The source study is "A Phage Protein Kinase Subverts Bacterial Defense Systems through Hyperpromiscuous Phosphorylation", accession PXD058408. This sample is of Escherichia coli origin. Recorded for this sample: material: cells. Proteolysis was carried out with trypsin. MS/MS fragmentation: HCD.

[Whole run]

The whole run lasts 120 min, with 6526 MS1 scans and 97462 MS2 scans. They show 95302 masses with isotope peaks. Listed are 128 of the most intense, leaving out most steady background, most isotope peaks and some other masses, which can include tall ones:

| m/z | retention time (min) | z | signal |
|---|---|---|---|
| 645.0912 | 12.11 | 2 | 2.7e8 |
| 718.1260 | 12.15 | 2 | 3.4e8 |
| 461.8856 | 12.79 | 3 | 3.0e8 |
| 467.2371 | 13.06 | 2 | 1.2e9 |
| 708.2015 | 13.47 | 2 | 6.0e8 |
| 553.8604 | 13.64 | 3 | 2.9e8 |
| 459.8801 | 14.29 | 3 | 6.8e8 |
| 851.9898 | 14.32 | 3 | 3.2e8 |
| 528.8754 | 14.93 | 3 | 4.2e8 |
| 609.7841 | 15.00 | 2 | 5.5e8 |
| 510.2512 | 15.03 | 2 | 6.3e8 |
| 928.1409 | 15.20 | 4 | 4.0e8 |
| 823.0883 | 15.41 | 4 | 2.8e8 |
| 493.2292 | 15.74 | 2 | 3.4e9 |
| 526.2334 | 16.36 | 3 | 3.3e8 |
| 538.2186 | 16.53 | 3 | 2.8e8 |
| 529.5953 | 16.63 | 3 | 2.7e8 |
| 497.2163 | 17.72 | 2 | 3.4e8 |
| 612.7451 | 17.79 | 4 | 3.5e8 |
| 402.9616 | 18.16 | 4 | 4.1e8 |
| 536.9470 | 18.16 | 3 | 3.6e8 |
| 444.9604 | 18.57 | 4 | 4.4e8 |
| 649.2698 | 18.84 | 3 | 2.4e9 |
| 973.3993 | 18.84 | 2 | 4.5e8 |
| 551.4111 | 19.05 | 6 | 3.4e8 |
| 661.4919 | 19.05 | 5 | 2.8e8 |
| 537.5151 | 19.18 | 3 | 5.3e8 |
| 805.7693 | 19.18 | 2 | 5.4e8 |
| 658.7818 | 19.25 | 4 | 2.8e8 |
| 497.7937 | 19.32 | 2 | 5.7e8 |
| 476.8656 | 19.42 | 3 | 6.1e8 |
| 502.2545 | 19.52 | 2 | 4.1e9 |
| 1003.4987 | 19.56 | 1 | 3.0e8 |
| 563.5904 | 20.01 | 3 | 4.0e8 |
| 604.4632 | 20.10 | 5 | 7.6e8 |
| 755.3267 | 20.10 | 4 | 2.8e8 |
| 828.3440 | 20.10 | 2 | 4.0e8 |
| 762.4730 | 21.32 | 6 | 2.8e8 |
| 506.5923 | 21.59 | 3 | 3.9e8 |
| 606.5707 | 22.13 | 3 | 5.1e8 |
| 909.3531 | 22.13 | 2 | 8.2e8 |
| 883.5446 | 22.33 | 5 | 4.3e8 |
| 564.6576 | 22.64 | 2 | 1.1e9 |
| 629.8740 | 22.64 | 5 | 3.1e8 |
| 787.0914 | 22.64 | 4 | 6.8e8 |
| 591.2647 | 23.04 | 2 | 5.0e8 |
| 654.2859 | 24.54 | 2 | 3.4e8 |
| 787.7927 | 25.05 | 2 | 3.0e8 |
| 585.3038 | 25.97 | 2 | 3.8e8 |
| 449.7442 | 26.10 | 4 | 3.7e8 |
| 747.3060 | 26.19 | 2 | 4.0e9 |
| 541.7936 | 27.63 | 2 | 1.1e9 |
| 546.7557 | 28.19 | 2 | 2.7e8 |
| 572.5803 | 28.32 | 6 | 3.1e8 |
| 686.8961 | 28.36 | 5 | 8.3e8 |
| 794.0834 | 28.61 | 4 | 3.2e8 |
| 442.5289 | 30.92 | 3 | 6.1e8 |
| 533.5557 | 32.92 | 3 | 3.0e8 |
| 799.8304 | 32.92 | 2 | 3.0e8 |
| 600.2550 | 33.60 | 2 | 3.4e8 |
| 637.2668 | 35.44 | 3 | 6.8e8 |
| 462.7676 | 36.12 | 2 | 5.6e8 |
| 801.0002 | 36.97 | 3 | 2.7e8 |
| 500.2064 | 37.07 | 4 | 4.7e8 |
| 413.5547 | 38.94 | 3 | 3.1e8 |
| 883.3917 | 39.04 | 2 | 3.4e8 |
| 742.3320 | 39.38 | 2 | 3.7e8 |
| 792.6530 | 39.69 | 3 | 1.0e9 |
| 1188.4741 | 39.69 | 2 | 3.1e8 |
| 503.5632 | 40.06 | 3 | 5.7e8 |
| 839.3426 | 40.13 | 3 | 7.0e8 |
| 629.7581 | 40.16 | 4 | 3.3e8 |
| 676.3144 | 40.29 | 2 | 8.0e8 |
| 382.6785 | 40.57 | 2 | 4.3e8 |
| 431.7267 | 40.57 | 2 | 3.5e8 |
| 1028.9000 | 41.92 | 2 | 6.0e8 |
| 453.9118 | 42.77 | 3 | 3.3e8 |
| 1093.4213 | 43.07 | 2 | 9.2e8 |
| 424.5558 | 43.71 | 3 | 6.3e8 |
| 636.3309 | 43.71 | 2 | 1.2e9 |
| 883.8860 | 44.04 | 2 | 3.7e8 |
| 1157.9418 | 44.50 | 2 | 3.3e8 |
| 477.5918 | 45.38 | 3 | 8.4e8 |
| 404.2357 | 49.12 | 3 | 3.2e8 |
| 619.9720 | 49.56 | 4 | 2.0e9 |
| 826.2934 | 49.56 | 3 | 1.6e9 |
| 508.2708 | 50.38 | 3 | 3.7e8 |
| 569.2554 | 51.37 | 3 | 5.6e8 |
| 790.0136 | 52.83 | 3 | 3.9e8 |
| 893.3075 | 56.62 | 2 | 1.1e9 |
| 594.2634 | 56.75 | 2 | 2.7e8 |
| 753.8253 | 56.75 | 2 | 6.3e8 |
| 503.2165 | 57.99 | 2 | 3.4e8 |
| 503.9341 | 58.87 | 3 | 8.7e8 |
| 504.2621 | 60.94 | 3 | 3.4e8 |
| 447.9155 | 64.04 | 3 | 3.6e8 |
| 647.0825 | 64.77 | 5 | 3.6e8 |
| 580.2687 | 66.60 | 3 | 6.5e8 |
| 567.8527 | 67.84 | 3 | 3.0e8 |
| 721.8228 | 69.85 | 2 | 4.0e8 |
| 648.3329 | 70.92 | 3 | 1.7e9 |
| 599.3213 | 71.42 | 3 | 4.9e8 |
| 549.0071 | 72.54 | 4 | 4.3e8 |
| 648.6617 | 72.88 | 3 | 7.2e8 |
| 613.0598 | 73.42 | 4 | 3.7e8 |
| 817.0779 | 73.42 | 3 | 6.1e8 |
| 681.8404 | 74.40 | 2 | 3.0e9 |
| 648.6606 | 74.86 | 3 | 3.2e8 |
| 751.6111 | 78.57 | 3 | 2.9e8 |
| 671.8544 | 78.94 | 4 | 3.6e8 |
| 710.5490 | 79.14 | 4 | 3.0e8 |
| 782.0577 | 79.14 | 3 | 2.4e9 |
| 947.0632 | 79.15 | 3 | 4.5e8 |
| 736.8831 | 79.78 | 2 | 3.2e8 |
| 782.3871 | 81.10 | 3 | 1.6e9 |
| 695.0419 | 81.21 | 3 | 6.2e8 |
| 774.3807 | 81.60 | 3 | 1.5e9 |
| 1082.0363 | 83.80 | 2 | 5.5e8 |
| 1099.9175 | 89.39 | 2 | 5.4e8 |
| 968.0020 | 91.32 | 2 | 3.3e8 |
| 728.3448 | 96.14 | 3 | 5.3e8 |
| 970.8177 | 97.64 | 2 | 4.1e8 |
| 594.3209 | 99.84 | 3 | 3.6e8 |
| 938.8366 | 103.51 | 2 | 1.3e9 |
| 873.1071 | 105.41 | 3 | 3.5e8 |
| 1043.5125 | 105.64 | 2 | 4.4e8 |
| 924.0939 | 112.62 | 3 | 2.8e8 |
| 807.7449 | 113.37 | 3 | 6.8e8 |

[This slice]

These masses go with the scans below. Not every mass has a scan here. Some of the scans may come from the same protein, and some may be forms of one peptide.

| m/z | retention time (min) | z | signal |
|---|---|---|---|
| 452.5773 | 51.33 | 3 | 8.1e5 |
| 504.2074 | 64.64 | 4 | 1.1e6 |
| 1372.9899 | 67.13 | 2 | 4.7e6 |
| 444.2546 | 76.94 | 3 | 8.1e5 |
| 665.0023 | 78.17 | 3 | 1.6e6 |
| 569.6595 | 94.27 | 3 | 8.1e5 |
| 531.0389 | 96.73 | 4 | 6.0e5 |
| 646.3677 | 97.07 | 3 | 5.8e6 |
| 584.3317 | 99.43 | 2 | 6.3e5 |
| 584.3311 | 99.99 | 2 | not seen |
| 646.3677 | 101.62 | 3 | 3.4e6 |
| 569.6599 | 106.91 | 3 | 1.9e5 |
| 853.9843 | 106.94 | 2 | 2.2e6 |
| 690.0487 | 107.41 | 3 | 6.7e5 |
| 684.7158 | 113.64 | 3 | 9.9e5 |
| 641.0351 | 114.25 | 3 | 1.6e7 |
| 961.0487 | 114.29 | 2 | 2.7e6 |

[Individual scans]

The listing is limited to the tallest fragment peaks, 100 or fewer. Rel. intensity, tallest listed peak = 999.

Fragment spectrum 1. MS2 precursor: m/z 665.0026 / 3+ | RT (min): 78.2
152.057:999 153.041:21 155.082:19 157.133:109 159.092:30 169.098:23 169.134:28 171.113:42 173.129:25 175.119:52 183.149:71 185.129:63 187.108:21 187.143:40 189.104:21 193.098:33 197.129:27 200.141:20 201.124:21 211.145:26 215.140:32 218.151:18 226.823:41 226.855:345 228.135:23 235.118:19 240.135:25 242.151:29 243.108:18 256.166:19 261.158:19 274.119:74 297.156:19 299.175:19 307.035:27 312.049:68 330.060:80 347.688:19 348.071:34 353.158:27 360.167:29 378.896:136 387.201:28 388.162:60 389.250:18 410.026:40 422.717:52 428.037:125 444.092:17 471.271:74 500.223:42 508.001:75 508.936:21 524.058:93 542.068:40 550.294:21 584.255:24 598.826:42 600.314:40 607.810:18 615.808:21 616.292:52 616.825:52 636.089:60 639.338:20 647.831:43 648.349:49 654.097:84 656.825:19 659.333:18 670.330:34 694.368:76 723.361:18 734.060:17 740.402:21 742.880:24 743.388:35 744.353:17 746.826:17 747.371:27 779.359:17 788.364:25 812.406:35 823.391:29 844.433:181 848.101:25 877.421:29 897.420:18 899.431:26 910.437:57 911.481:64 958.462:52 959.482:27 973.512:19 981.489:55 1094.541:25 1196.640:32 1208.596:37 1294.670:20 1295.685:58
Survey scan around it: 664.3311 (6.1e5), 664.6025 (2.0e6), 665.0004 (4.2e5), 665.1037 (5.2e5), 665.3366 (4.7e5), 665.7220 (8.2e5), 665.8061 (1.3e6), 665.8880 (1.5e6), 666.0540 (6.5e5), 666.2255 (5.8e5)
Best match: ALAGNMNINLASEPIGHDR
Posterior probability: 90%
From: Aconitate hydratase A (acnA, P25516)
Peak identities: 157.133 a2; 175.119 y1; 185.129 b2; 256.166 b3; 347.688 y6(2+); 659.333 prec-NH3(3+); 694.368 y6; 823.391 y7; 899.431 b9; 910.437 y8; 981.489 y9; 1094.541 y10; 1208.596 y11

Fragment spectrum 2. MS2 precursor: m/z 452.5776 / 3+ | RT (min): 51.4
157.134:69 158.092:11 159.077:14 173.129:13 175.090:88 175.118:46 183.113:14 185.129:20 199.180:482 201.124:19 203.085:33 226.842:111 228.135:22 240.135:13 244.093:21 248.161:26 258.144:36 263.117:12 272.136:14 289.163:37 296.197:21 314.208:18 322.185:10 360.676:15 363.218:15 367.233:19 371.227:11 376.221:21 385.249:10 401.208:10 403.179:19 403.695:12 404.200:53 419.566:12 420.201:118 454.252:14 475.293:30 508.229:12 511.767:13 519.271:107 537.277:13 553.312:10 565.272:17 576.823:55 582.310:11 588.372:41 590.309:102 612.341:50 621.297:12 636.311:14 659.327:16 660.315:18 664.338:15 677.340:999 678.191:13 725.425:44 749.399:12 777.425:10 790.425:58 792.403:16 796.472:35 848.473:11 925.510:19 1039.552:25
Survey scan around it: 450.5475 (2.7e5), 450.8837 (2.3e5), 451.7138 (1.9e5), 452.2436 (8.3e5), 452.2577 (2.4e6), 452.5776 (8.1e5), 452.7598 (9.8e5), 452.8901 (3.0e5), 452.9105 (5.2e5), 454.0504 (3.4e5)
Best match: MALNEAHLVQTK at M+1
Posterior probability: 99%
From: PTS system N,N'-diacetylchitobiose-specific EIIA component (chbA, P69793)
Peak identities: 175.090 a2; 203.085 b2; 248.161 y2; 363.218 y6(2+); 376.221 y3; 454.252 y8-H2O(2+); 475.293 y4; 511.767 y9-NH3(2+); 576.823 y10(2+); 588.372 y5; 612.341 y11(2+); 725.425 y6; 796.472 y7; 925.510 y8; 1039.552 y9

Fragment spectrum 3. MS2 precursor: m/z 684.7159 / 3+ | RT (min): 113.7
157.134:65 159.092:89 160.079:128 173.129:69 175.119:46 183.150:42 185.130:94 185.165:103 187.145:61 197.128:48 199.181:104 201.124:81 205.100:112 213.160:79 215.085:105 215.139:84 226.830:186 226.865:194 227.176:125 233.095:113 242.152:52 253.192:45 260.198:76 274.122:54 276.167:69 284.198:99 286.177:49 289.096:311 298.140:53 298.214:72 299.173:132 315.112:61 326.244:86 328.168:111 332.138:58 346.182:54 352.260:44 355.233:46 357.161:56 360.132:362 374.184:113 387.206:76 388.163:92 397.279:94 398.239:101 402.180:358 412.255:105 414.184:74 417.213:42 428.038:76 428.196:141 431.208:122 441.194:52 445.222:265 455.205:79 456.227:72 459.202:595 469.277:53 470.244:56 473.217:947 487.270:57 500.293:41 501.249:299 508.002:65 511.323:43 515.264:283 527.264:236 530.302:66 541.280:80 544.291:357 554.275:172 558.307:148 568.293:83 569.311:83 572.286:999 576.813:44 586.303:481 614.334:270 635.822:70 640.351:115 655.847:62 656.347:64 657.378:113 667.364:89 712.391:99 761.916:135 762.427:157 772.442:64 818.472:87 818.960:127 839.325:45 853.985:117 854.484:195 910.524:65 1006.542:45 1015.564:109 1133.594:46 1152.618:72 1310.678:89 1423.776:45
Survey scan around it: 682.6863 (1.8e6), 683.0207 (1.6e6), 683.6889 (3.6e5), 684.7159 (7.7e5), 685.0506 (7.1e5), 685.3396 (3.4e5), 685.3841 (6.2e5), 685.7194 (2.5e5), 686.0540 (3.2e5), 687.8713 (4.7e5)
Best match: MTIAIVIGTHGWAAEQLLK
Posterior probability: 99%
From: PTS system mannose-specific EIIAB component (manX, P69799)
Peak identities: 159.092 imm W; 187.145 y3(2+); 205.100 a2; 215.085 b2-H2O; 233.095 b2; 260.198 y2; 328.168 b3-H2O; 346.182 b3; 417.213 b4; 530.302 b5; 568.293 y10-NH3(2+); 576.813 y10(2+); 655.847 y12(2+); 656.347 y12(2+) iso1; 667.364 b13-H2O(2+); 712.391 y13(2+); 761.916 y14(2+); 818.472 y15(2+); 853.985 y16(2+); 854.484 y16(2+) iso1; 910.524 y17(2+); 1015.564 y9; 1152.618 y10; 1310.678 y12; 1423.776 y13

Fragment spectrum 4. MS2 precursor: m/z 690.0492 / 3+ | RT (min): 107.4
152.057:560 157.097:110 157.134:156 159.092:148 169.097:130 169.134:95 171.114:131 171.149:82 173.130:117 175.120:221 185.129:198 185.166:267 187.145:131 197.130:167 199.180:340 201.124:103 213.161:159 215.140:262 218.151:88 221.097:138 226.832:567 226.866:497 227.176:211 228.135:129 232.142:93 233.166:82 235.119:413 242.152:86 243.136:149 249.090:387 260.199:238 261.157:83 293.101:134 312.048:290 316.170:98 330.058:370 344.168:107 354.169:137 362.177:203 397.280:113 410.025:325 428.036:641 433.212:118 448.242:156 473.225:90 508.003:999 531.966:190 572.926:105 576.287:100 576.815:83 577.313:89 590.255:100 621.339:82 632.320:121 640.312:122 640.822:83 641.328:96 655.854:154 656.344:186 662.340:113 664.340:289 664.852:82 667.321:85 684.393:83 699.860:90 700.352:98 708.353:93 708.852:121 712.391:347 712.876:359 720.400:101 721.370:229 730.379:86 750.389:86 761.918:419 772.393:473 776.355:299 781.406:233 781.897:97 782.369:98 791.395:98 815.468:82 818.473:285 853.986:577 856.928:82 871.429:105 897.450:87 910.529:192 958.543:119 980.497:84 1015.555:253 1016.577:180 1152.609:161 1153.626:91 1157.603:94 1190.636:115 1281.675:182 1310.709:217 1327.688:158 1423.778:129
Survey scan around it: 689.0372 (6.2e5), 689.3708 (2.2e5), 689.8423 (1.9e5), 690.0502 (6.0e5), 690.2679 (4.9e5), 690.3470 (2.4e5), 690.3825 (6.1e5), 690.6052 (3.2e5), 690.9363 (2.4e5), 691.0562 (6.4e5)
Compared with scan 3, the neutral mass is about 16.00 Da heavier. The peaks in common include scan 3's y10(2+), y12(2+), y13, y13(2+), y14(2+), y15(2+), y16(2+) and y17(2+). Shifted by that mass: that scan's b2 to 249.090, b3 to 362.177, b4 to 433.212.
Best match: M(ox)TIAIVIGTHGWAAEQLLK
Posterior probability: 99%
From: PTS system mannose-specific EIIAB component (manX, P69799)
Peak identities: 159.092 imm W; 187.145 y3(2+); 221.097 a2; 249.090 b2; 260.199 y2; 344.168 b3-H2O; 362.177 b3; 397.280 int IAIV; 433.212 b4; 576.815 y10(2+); 577.313 y10(2+) iso1; 655.854 y12(2+); 684.393 y6-NH3; 712.391 y13(2+); 761.918 y14(2+); 815.468 b8; 818.473 y15(2+); 853.986 y16(2+); 910.529 y17(2+); 958.543 y8; 1015.555 y9; 1152.609 y10; 1310.709 y12; 1423.778 y13

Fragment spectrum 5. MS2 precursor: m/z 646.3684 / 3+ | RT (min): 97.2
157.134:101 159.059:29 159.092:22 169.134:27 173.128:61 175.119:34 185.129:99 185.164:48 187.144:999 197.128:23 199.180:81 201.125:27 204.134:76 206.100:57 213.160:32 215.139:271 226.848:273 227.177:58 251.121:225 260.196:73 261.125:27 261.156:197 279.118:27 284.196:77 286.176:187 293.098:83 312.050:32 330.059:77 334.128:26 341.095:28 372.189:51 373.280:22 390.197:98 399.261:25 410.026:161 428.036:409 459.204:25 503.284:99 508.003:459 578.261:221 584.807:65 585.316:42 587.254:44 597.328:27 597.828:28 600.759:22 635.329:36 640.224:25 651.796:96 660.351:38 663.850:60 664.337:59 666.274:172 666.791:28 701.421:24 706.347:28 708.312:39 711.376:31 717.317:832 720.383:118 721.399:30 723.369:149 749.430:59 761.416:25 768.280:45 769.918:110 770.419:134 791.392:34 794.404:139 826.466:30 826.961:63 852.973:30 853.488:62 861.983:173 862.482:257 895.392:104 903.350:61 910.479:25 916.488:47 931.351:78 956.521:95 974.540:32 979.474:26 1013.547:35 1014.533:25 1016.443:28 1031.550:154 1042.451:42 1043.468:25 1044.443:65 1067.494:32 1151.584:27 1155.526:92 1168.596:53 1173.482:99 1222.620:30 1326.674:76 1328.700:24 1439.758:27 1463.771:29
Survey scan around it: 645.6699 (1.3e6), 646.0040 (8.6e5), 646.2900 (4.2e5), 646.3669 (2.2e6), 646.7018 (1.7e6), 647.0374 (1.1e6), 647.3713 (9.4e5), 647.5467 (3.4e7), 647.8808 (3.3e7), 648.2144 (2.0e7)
Best match: TIAIVIGTHGW(ox)AAEQLLK
Posterior probability: 70%
From: PTS system mannose-specific EIIAB component (manX, P69799), if the peptide is right
Peak identities: 159.092 imm W; 187.144 y3(2+); 197.128 b2-H2O; 215.139 b2; 260.196 y2; 284.196 int AIV; 286.176 b3; 373.280 y3; 399.261 b4; 584.807 y10(2+); 635.329 y11(2+); 663.850 y12(2+); 701.421 y6; 711.376 y13-H2O(2+); 720.383 y13(2+); 761.416 y14-NH3(2+); 769.918 y14(2+); 770.419 y14(2+) iso1; 826.466 y15(2+); 852.973 y16-H2O(2+); 861.983 y16(2+); 862.482 y16(2+) iso1; 956.521 y8-H2O; 974.540 y8; 1013.547 y9-H2O; 1014.533 y9-NH3; 1031.550 y9; 1151.584 y10-NH3; 1168.596 y10; 1326.674 y12; 1439.758 y13

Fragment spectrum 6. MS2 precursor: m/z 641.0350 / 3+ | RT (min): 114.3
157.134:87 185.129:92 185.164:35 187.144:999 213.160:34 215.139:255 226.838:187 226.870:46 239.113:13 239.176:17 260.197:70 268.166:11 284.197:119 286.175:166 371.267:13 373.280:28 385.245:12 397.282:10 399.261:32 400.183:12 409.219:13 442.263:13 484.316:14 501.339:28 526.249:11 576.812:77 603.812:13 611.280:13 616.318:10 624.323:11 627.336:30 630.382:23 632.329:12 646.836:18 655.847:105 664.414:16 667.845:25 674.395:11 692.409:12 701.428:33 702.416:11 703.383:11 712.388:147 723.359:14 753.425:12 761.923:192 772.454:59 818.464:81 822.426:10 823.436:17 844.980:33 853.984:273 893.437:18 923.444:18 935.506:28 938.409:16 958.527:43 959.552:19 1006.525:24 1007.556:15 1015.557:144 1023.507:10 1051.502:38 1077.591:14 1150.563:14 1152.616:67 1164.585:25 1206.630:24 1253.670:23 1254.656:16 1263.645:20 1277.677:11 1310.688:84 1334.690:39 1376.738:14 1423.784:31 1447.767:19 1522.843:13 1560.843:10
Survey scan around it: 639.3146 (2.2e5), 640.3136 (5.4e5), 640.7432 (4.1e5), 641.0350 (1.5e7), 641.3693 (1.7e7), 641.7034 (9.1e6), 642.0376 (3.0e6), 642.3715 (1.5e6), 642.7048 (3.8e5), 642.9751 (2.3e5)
Relative to scan 3, this peptide measures about 131.04 Da lighter. Recurring here: that scan's y10, y10(2+), y12, y12(2+), y13(2+), y14(2+), y15(2+) and y16(2+). Moved by the same mass: that scan's b3 to 215.139 (b2 here), b4 to 286.175 (b3 here), b5 to 399.261 (b4 here).
Best match: TIAIVIGTHGWAAEQLLK
Posterior probability: 99%
From: PTS system mannose-specific EIIAB component (manX, P69799)
Peak identities: 157.134 int IA-CO; 185.129 int IA; 185.164 int IV-CO; 187.144 y3(2+); 213.160 int IV; 215.139 b2; 239.113 int TH; 260.197 y2; 268.166 b3-H2O; 284.197 int AIV; 286.175 b3; 371.267 a4; 373.280 y3; 397.282 int IAIV; 399.261 b4; 400.183 int AAEQ; 409.219 int IGTH; 484.316 y4-NH3; 501.339 y4; 576.812 y10(2+); 627.336 y11(2+); 630.382 y5; 646.836 y12-H2O(2+); 655.847 y12(2+); 703.383 y13-H2O(2+); 712.388 y13(2+); 761.923 y14(2+); 772.454 y7; 818.464 y15(2+); 844.980 y16-H2O(2+); 853.984 y16(2+); 958.527 y8; 1015.557 y9; 1152.616 y10; 1253.670 y11; 1310.688 y12; 1522.843 y14

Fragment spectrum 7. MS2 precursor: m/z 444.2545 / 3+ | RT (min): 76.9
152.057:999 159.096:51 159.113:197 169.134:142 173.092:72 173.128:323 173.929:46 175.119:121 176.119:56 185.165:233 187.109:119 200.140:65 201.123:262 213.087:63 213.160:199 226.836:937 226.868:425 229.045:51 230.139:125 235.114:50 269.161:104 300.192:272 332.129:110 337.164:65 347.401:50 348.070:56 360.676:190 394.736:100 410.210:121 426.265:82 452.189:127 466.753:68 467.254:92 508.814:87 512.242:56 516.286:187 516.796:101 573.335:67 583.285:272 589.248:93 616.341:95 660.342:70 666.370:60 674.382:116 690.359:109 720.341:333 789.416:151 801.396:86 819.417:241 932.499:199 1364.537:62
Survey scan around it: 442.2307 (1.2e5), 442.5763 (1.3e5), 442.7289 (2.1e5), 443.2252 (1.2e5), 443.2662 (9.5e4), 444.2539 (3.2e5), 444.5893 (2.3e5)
Best match: VSLVLVHAQDHL
Posterior probability: 99%
From: PTS system N,N'-diacetylchitobiose-specific EIIA component (chbA, P69793)
Peak identities: 159.113 a2; 187.109 b2; 269.161 y2; 300.192 b3; 337.164 int HAQ; 360.676 y6(2+); 410.210 y7(2+); 452.189 int HAQD; 466.753 y8(2+); 512.242 y4; 516.286 y9(2+); 583.285 y5; 616.341 y11(2+); 720.341 y6; 801.396 y7-H2O; 819.417 y7; 932.499 y8

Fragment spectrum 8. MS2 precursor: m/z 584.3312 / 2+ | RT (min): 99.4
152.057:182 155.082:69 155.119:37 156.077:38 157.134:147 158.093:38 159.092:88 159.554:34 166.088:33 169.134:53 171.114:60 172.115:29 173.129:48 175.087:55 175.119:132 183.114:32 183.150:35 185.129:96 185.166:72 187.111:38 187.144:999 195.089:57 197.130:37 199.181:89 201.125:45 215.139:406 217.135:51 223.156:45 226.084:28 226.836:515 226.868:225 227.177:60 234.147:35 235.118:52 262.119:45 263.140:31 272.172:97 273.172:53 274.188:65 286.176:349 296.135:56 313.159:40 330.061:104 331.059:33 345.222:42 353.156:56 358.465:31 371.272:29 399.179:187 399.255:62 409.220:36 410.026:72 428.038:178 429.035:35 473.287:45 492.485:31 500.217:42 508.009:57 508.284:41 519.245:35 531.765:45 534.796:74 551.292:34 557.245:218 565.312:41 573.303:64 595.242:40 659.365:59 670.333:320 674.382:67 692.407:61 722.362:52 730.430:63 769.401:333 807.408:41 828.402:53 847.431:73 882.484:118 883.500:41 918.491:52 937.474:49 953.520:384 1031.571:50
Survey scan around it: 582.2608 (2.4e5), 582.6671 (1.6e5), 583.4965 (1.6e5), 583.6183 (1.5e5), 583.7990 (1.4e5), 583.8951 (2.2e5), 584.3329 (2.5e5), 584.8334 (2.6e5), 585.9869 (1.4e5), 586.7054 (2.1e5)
Relative to scan 6, the neutral mass is about 753.44 Da lighter. The peaks in common include that scan's b2 and b3. Moved by the same mass: that scan's y9 to 262.119 (y2 here), y10 to 399.179 (y3 here), y12 to 557.245 (y5 here), y14 to 769.401 (y7 here).
Best match: TIAIVIGTHGW
Posterior probability: 99%
From: PTS system mannose-specific EIIAB component (manX, P69799)
Peak identities: 157.134 int IA-CO; 159.092 imm W; 171.114 int IG; 185.129 int IA; 187.144 a2; 195.089 int HG; 197.130 b2-H2O; 215.139 b2; 262.119 y2; 286.176 b3; 296.135 int GTH; 353.156 int GTHG; 399.179 y3; 409.220 int IGTH; 557.245 y5; 670.333 y6; 769.401 y7; 882.484 y8; 953.520 y9

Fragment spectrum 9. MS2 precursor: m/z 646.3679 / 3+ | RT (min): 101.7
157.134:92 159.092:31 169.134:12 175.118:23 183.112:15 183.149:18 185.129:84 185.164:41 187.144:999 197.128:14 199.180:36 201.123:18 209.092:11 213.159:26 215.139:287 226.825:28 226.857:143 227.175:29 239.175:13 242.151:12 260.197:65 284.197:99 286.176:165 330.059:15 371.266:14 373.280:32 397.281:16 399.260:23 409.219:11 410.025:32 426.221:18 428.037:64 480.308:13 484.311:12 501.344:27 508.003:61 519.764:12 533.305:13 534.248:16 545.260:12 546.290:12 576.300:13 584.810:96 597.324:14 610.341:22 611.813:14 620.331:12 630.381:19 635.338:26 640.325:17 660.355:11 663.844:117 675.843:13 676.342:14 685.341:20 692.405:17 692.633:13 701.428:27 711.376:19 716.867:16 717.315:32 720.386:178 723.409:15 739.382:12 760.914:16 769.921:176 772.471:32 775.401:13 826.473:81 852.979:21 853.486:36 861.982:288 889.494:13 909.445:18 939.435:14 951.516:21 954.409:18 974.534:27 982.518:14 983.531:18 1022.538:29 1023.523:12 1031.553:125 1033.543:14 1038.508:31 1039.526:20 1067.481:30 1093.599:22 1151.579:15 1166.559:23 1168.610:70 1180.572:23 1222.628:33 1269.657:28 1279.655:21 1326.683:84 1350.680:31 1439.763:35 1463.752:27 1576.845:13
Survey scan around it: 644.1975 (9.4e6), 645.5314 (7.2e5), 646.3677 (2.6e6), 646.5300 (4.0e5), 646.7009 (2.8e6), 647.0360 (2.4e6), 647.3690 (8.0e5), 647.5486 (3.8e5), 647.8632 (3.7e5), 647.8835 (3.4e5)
Compared with scan 6, this peptide measures about 16.00 Da heavier. The peaks in common include that scan's b2, b3, b4, y2, y3, y3(2+), y4 and y5. Shifted by that mass, divided by the ion's charge: scan 6's y8 to 974.534, y9 to 1031.553, y10 to 1168.610, y10(2+) to 584.810, y11 to 1269.657.
Best match: TIAIVIGTHGW(ox)AAEQLLK
Posterior probability: 75%
From: PTS system mannose-specific EIIAB component (manX, P69799), if the peptide is right
Peak identities: 157.134 int IA-CO; 159.092 imm W; 185.129 int IA; 185.164 int IV-CO; 187.144 y3(2+); 197.128 b2-H2O; 199.180 int LL-CO; 213.159 int IV; 215.139 b2; 227.175 int LL; 242.151 int QL; 260.197 y2; 284.197 int AIV; 286.176 b3; 371.266 a4; 373.280 y3; 397.281 int IAIV; 399.260 b4; 409.219 int IGTH; 484.311 y4-NH3; 501.344 y4; 576.300 y10-NH3(2+); 584.810 y10(2+); 630.381 y5; 635.338 y11(2+); 663.844 y12(2+); 711.376 y13-H2O(2+); 720.386 y13(2+); 760.914 y14-H2O(2+); 769.921 y14(2+); 852.979 y16-H2O(2+); 853.486 y16-H2O(2+) iso1; 861.982 y16(2+); 974.534 y8; 1031.553 y9; 1151.579 y10-NH3; 1168.610 y10; 1269.657 y11; 1326.683 y12; 1439.763 y13

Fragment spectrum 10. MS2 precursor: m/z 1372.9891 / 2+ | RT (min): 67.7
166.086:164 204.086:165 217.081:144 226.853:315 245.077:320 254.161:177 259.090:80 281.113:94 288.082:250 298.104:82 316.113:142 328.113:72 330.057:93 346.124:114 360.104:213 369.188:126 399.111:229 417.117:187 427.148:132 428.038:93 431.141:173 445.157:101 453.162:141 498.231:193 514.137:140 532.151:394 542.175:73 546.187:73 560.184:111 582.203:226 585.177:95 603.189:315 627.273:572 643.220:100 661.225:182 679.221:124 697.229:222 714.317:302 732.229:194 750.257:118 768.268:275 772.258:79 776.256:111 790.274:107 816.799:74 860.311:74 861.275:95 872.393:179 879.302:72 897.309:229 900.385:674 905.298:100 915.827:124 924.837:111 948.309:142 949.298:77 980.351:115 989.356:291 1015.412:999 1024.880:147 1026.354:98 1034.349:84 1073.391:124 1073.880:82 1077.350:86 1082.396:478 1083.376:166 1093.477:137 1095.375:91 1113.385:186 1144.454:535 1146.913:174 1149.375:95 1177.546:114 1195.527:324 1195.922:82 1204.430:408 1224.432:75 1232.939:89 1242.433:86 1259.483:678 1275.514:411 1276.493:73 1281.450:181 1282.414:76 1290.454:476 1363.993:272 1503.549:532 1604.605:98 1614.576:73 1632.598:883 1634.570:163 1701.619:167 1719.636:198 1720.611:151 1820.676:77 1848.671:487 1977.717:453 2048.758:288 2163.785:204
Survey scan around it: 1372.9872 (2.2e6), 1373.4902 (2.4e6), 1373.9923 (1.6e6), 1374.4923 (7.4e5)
Best match: PRDEESWDEDDEESEEADEDGDF
Posterior probability: 99%
Peak identities: 166.086 y1; 217.081 int ES; 245.077 int DE; 254.161 b2; 259.090 int EE; 281.113 y2; 288.082 int DGD; 298.104 int EAD-H2O; 316.113 int EAD; 328.113 int EES-H2O; 346.124 int EES; 360.104 int DED; 369.188 b3; 431.141 int ADED; 445.157 int EEAD; 453.162 y4; 498.231 b4; 546.187 int WDED; 582.203 y5; 627.273 b5; 679.221 y6-H2O; 697.229 y6; 750.257 y7-H2O; 768.268 y7; 816.799 b13(2+); 860.311 b14(2+); 872.393 a7; 879.302 y8-H2O; 897.309 y8; 900.385 b7; 915.827 b15-H2O(2+); 924.837 b15(2+); 980.351 b16-H2O(2+); 989.356 b16(2+); 1015.412 b8; 1024.880 b17(2+); 1026.354 y9; 1073.391 b18-H2O(2+); 1073.880 b18-NH3(2+); 1082.396 b18(2+); 1095.375 y10-H2O; 1113.385 y10; 1144.454 b9; 1146.913 b19(2+); 1195.922 b20-NH3(2+); 1204.430 b20(2+); 1232.939 b21(2+); 1242.433 y11; 1259.483 b10; 1281.450 b22-H2O(2+); 1290.454 b22(2+); 1363.993 prec-H2O(2+); 1503.549 b12; 1604.605 a13; 1614.576 b13-H2O; 1632.598 b13; 1701.619 b14-H2O; 1719.636 b14; 1820.676 a15; 1848.671 b15; 1977.717 b16; 2048.758 b17; 2163.785 b18

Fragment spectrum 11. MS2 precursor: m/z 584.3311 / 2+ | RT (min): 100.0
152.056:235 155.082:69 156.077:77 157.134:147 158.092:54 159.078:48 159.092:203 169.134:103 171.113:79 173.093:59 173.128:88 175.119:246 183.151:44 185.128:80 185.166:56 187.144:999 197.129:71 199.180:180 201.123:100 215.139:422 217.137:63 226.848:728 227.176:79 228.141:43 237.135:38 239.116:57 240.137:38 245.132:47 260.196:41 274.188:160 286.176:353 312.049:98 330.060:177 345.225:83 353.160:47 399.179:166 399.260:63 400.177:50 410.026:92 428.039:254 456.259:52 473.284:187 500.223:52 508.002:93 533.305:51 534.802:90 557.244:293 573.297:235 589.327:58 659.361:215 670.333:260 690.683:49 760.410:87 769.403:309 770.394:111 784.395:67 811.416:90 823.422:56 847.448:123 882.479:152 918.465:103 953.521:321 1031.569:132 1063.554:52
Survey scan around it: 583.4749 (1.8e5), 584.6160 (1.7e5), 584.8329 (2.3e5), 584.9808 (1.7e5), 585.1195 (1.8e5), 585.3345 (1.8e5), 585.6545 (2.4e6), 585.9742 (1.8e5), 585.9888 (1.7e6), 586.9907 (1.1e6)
Same precursor as scan 8. The peaks in common include scan 8's b2, b3, y3, y5, y6, y7, y8 and y9.
Best match: TIAIVIGTHGW
Posterior probability: 99%
From: PTS system mannose-specific EIIAB component (manX, P69799)
Peak identities: 157.134 int IA-CO; 159.078 int GT; 159.092 imm W; 171.113 int IG; 185.128 int IA; 187.144 a2; 197.129 b2-H2O; 215.139 b2; 286.176 b3; 399.179 y3; 399.260 b4; 473.284 b10-H2O(2+); 500.223 y4; 557.244 y5; 670.333 y6; 769.403 y7; 882.479 y8; 953.521 y9

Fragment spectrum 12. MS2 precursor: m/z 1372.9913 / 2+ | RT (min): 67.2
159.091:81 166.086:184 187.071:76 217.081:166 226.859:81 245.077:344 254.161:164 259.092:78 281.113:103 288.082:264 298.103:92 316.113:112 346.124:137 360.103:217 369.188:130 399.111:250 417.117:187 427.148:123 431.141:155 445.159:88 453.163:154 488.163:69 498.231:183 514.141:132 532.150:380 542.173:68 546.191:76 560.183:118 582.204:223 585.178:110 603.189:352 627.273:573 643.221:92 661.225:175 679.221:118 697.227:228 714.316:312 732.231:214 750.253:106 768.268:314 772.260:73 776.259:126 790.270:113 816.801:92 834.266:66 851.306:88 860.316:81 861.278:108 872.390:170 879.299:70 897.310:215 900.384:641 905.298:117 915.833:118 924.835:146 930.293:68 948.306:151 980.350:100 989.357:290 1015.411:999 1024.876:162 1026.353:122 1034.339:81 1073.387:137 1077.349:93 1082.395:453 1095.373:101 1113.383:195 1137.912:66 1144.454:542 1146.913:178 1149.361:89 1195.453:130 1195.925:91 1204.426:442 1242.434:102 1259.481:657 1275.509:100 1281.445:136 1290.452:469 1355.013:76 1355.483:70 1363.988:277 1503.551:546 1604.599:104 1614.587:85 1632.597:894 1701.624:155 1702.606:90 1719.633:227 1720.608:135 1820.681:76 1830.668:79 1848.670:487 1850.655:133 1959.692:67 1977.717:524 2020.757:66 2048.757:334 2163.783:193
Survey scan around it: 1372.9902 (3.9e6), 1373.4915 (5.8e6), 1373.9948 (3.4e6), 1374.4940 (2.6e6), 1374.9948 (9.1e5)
The same precursor as scan 10. Recurring here: that scan's y4, y5, y6, y7, y8, y9, y10 and y11.
Best match: PRDEESWDEDDEESEEADEDGDF
Posterior probability: 99%
Peak identities: 159.091 imm W; 166.086 y1; 187.071 int AD; 217.081 int ES; 245.077 int DE; 254.161 b2; 259.092 int EE; 281.113 y2; 288.082 int DGD; 298.103 int EAD-H2O; 316.113 int EAD; 346.124 int EES; 360.103 int DED; 369.188 b3; 431.141 int ADED; 445.159 int EEAD; 453.163 y4; 498.231 b4; 582.204 y5; 627.273 b5; 679.221 y6-H2O; 697.227 y6; 750.253 y7-H2O; 768.268 y7; 816.801 b13(2+); 851.306 b14-H2O(2+); 860.316 b14(2+); 872.390 a7; 879.299 y8-H2O; 897.310 y8; 900.384 b7; 915.833 b15-H2O(2+); 924.835 b15(2+); 980.350 b16-H2O(2+); 989.357 b16(2+); 1015.411 b8; 1024.876 b17(2+); 1026.353 y9; 1073.387 b18-H2O(2+); 1082.395 b18(2+); 1095.373 y10-H2O; 1113.383 y10; 1137.912 b19-H2O(2+); 1144.454 b9; 1146.913 b19(2+); 1204.426 b20(2+); 1242.434 y11; 1259.481 b10; 1281.445 b22-H2O(2+); 1290.452 b22(2+); 1363.988 prec-H2O(2+); 1503.551 b12; 1604.599 a13; 1614.587 b13-H2O; 1632.597 b13; 1701.624 b14-H2O; 1702.606 b14-NH3; 1719.633 b14; 1820.681 a15; 1830.668 b15-H2O; 1848.670 b15; 1959.692 b16-H2O; 1977.717 b16; 2020.757 a17; 2048.757 b17; 2163.783 b18

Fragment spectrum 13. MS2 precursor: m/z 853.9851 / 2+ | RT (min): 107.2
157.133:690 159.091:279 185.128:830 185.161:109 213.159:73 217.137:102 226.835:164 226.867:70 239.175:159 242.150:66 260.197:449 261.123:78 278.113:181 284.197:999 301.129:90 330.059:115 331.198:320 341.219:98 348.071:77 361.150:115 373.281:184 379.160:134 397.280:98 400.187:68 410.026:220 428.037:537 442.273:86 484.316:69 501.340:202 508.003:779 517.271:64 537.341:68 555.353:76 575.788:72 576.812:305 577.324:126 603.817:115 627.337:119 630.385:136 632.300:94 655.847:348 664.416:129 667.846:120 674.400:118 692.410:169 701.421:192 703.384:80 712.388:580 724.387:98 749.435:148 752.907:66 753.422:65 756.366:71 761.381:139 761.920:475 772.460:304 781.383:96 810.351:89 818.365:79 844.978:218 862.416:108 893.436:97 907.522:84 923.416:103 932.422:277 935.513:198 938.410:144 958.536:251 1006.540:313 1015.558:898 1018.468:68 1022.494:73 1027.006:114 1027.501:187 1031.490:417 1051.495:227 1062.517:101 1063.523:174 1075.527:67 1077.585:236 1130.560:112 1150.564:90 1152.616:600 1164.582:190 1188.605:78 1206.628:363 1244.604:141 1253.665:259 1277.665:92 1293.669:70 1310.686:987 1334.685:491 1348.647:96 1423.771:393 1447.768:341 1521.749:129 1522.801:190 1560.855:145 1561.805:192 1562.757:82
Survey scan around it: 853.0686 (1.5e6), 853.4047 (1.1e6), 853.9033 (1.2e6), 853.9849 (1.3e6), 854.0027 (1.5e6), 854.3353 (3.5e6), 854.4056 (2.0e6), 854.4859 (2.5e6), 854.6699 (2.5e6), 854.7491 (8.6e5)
Compared with scan 6, this peptide measures about 214.13 Da lighter. Recurring here: scan 6's y10, y10(2+), y11, y11(2+), y12, y12(2+), y13(2+) and y14(2+). Shifted by that mass: scan 6's b4 to 185.128 (b2 here).
Best match: AIVIGTHGWAAEQLLK
Posterior probability: 99%
From: PTS system mannose-specific EIIAB component (manX, P69799)
Peak identities: 157.133 a2; 159.091 imm W; 185.128 b2; 213.159 int IV; 242.150 int QL; 260.197 y2; 284.197 b3; 373.281 y3; 397.280 b4; 484.316 y4-NH3; 501.340 y4; 537.341 b6-H2O; 555.353 b6; 576.812 y10(2+); 603.817 b12(2+); 627.337 y11(2+); 630.385 y5; 655.847 y12(2+); 664.416 a7; 667.846 b13(2+); 674.400 b7-H2O; 692.410 b7; 701.421 y6; 703.384 y13-H2O(2+); 712.388 y13(2+); 724.387 b14(2+); 749.435 b8; 761.920 y14(2+); 772.460 y7; 844.978 prec-H2O(2+); 907.522 a9; 935.513 b9; 958.536 y8; 1006.540 b10; 1015.558 y9; 1077.585 b11; 1152.616 y10; 1206.628 b12; 1253.665 y11; 1293.669 y12-NH3; 1310.686 y12; 1334.685 b13; 1423.771 y13; 1447.768 b14; 1560.855 b15

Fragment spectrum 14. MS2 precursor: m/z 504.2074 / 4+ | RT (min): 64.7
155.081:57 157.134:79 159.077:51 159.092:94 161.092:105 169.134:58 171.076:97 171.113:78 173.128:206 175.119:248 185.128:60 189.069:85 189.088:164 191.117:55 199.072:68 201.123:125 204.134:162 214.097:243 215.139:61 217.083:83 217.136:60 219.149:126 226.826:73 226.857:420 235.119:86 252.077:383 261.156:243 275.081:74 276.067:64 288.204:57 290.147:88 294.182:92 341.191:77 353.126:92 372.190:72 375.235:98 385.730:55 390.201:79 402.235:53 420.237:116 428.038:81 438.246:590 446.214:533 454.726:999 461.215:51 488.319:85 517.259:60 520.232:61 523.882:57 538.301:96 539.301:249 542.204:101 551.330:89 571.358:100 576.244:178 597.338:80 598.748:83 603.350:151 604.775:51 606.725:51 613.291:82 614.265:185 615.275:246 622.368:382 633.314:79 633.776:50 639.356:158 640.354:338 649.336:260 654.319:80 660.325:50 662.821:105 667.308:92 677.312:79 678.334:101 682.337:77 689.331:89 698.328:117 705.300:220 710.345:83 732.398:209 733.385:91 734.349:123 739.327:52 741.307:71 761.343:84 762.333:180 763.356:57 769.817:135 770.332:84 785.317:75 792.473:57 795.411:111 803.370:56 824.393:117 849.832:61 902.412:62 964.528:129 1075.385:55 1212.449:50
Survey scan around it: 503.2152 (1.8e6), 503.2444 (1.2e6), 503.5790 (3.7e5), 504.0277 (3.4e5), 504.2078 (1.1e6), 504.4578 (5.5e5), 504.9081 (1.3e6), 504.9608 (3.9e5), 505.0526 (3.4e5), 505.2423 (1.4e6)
Best match: VTDC(cam)GGVLHC(gsh)FTEDR
Posterior probability: 40%
From: Uncharacterized metal-dependent hydrolase YcfH (ycfH, P0AFQ9), if the peptide is right
Peak identities: 173.128 a2; 175.119 y1; 201.123 b2; 290.147 y2; 461.215 b9-H2O(2+); 520.232 y4; 606.725 y7(2+); 667.308 y5; 741.307 y10(2+); 769.817 y11(2+); 849.832 y12(2+); 1075.385 y6; 1212.449 y7

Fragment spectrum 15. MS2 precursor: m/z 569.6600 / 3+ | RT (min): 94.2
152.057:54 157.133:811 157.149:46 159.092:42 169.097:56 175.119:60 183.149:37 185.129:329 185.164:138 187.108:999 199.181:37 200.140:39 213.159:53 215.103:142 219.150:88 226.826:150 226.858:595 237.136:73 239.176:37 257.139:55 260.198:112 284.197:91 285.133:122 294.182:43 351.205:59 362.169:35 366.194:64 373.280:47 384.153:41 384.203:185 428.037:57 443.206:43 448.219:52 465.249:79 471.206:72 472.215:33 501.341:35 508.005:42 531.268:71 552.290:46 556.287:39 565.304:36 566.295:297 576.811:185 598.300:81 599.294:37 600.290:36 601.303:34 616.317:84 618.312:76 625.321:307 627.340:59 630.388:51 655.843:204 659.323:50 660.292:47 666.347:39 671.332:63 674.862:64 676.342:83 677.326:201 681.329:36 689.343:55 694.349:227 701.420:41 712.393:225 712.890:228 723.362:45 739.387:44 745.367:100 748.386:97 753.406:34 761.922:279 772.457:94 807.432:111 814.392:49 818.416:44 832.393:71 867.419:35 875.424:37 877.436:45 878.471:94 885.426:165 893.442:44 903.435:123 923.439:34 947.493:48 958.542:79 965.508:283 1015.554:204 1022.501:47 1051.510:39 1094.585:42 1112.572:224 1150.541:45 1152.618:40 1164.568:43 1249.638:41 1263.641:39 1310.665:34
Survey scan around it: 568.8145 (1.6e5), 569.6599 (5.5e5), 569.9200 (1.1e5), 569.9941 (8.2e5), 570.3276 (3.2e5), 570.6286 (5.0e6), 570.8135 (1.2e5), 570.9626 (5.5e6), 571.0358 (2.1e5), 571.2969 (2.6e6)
Same neutral mass as scan 13, at another charge, but 13 min earlier. The peaks in common include scan 13's y8, y9, y10, y10(2+), y11(2+), y12(2+), y13(2+) and y14(2+).
Best match: AIVIGTHGWAAEQLLK
Posterior probability: 99%
From: PTS system mannose-specific EIIAB component (manX, P69799)
Peak identities: 157.133 a2; 159.092 imm W; 185.129 b2; 260.198 y2; 284.197 b3; 373.280 y3; 501.341 y4; 576.811 y10(2+); 627.340 y11(2+); 630.388 y5; 655.843 y12(2+); 701.420 y6; 712.393 y13(2+); 712.890 y13(2+) iso1; 753.406 y14-NH3(2+); 761.922 y14(2+); 772.457 y7; 958.542 y8; 1015.554 y9; 1152.618 y10

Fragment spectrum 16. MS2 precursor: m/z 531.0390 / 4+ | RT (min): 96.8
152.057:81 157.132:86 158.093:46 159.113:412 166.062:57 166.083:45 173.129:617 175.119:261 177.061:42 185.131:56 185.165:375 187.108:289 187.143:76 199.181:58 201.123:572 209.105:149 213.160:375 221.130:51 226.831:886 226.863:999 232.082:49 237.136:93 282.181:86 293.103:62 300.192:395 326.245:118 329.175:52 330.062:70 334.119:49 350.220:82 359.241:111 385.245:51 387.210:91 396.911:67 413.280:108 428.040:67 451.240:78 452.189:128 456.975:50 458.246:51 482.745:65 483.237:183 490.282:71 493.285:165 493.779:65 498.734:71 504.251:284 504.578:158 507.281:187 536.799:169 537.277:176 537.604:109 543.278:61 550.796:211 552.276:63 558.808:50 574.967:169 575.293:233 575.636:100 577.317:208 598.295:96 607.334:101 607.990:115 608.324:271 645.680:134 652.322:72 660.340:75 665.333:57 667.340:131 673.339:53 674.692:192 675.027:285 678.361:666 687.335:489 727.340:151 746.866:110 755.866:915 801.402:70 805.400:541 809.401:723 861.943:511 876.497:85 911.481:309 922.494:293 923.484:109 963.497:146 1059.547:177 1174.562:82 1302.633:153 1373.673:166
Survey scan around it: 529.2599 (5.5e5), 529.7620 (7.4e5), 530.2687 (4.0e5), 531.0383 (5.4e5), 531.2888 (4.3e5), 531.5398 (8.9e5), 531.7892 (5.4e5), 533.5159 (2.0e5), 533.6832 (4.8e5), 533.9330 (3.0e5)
Relative to scan 7, the neutral mass is about 790.39 Da heavier. Shared peaks include scan 7's b2 and b3. Moved by the same mass, divided by the ion's charge: scan 7's y2 to 1059.547 (y9 here), y4 to 1302.633 (y11 here), y5 to 1373.673 (y12 here), y6(2+) to 755.866 (y13(2+) here), y7(2+) to 805.400 (y14(2+) here).
Best match: VSLVLVHAQDHLMTSMLAR
Posterior probability: 99%
From: PTS system N,N'-diacetylchitobiose-specific EIIA component (chbA, P69793)
Peak identities: 157.132 int LA-CO; 158.093 y1-NH3; 159.113 a2; 173.129 int SL-CO; 175.119 y1; 185.131 int LA; 185.165 int LV-CO; 187.108 b2; 201.123 int SL; 209.105 int HA; 213.160 int LV; 237.136 int VH; 282.181 b3-H2O; 300.192 b3; 326.245 int LVL; 350.220 int LVH; 359.241 y3; 413.280 int SLVL; 452.189 int HAQD; 483.237 int HLMT; 490.282 y4; 504.251 y13(3+); 537.277 y14(3+); 574.967 y15(3+); 577.317 y5; 607.990 y16(3+); 645.680 y17(3+); 660.340 y6-H2O; 674.692 y18(3+); 675.027 y18(3+) iso1; 678.361 y6; 687.335 y12(2+); 746.866 y13-H2O(2+); 755.866 y13(2+); 805.400 y14(2+); 809.401 y7; 861.943 y15(2+); 911.481 y16(2+); 922.494 y8; 1059.547 y9; 1174.562 y10; 1302.633 y11; 1373.673 y12

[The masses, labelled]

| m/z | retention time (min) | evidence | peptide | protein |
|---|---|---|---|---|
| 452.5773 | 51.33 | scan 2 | MALNEAHLVQTK at M+1 | chbA |
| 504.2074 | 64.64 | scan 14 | VTDC(cam)GGVLHC(gsh)FTEDR (only a guess) | ycfH, if the peptide is right |
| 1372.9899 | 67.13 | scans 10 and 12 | PRDEESWDEDDEESEEADEDGDF | - |
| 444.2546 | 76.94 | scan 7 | VSLVLVHAQDHL | chbA |
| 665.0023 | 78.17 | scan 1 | ALAGNMNINLASEPIGHDR | acnA |
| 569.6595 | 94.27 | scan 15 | AIVIGTHGWAAEQLLK | manX |
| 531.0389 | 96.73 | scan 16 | VSLVLVHAQDHLMTSMLAR | chbA |
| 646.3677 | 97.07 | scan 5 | TIAIVIGTHGW(ox)AAEQLLK (uncertain) | manX, if the peptide is right |
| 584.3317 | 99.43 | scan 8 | TIAIVIGTHGW | manX |
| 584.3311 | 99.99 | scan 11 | TIAIVIGTHGW | manX |
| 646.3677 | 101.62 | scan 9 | TIAIVIGTHGW(ox)AAEQLLK (uncertain) | manX, if the peptide is right |
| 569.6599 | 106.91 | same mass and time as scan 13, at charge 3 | AIVIGTHGWAAEQLLK | manX |
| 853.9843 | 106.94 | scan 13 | AIVIGTHGWAAEQLLK | manX |
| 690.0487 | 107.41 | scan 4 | M(ox)TIAIVIGTHGWAAEQLLK | manX |
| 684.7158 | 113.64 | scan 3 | MTIAIVIGTHGWAAEQLLK | manX |
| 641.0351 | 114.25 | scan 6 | TIAIVIGTHGWAAEQLLK | manX |
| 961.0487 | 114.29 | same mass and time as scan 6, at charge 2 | TIAIVIGTHGWAAEQLLK | manX |

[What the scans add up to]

- Scans 2, 7 and 16: 3 peptides of PTS system N,N'-diacetylchitobiose-specific EIIA component (chbA, P69793). These scans cover residues 59-70 and 83-101 of its 116 residues.
- Scans 3, 4, 6, 8, 11, 13 and 15: 4 peptides of PTS system mannose-specific EIIAB component (manX, P69799). These scans cover residues 1-19 of its 323 residues. Scans 5 and 9 may belong here too.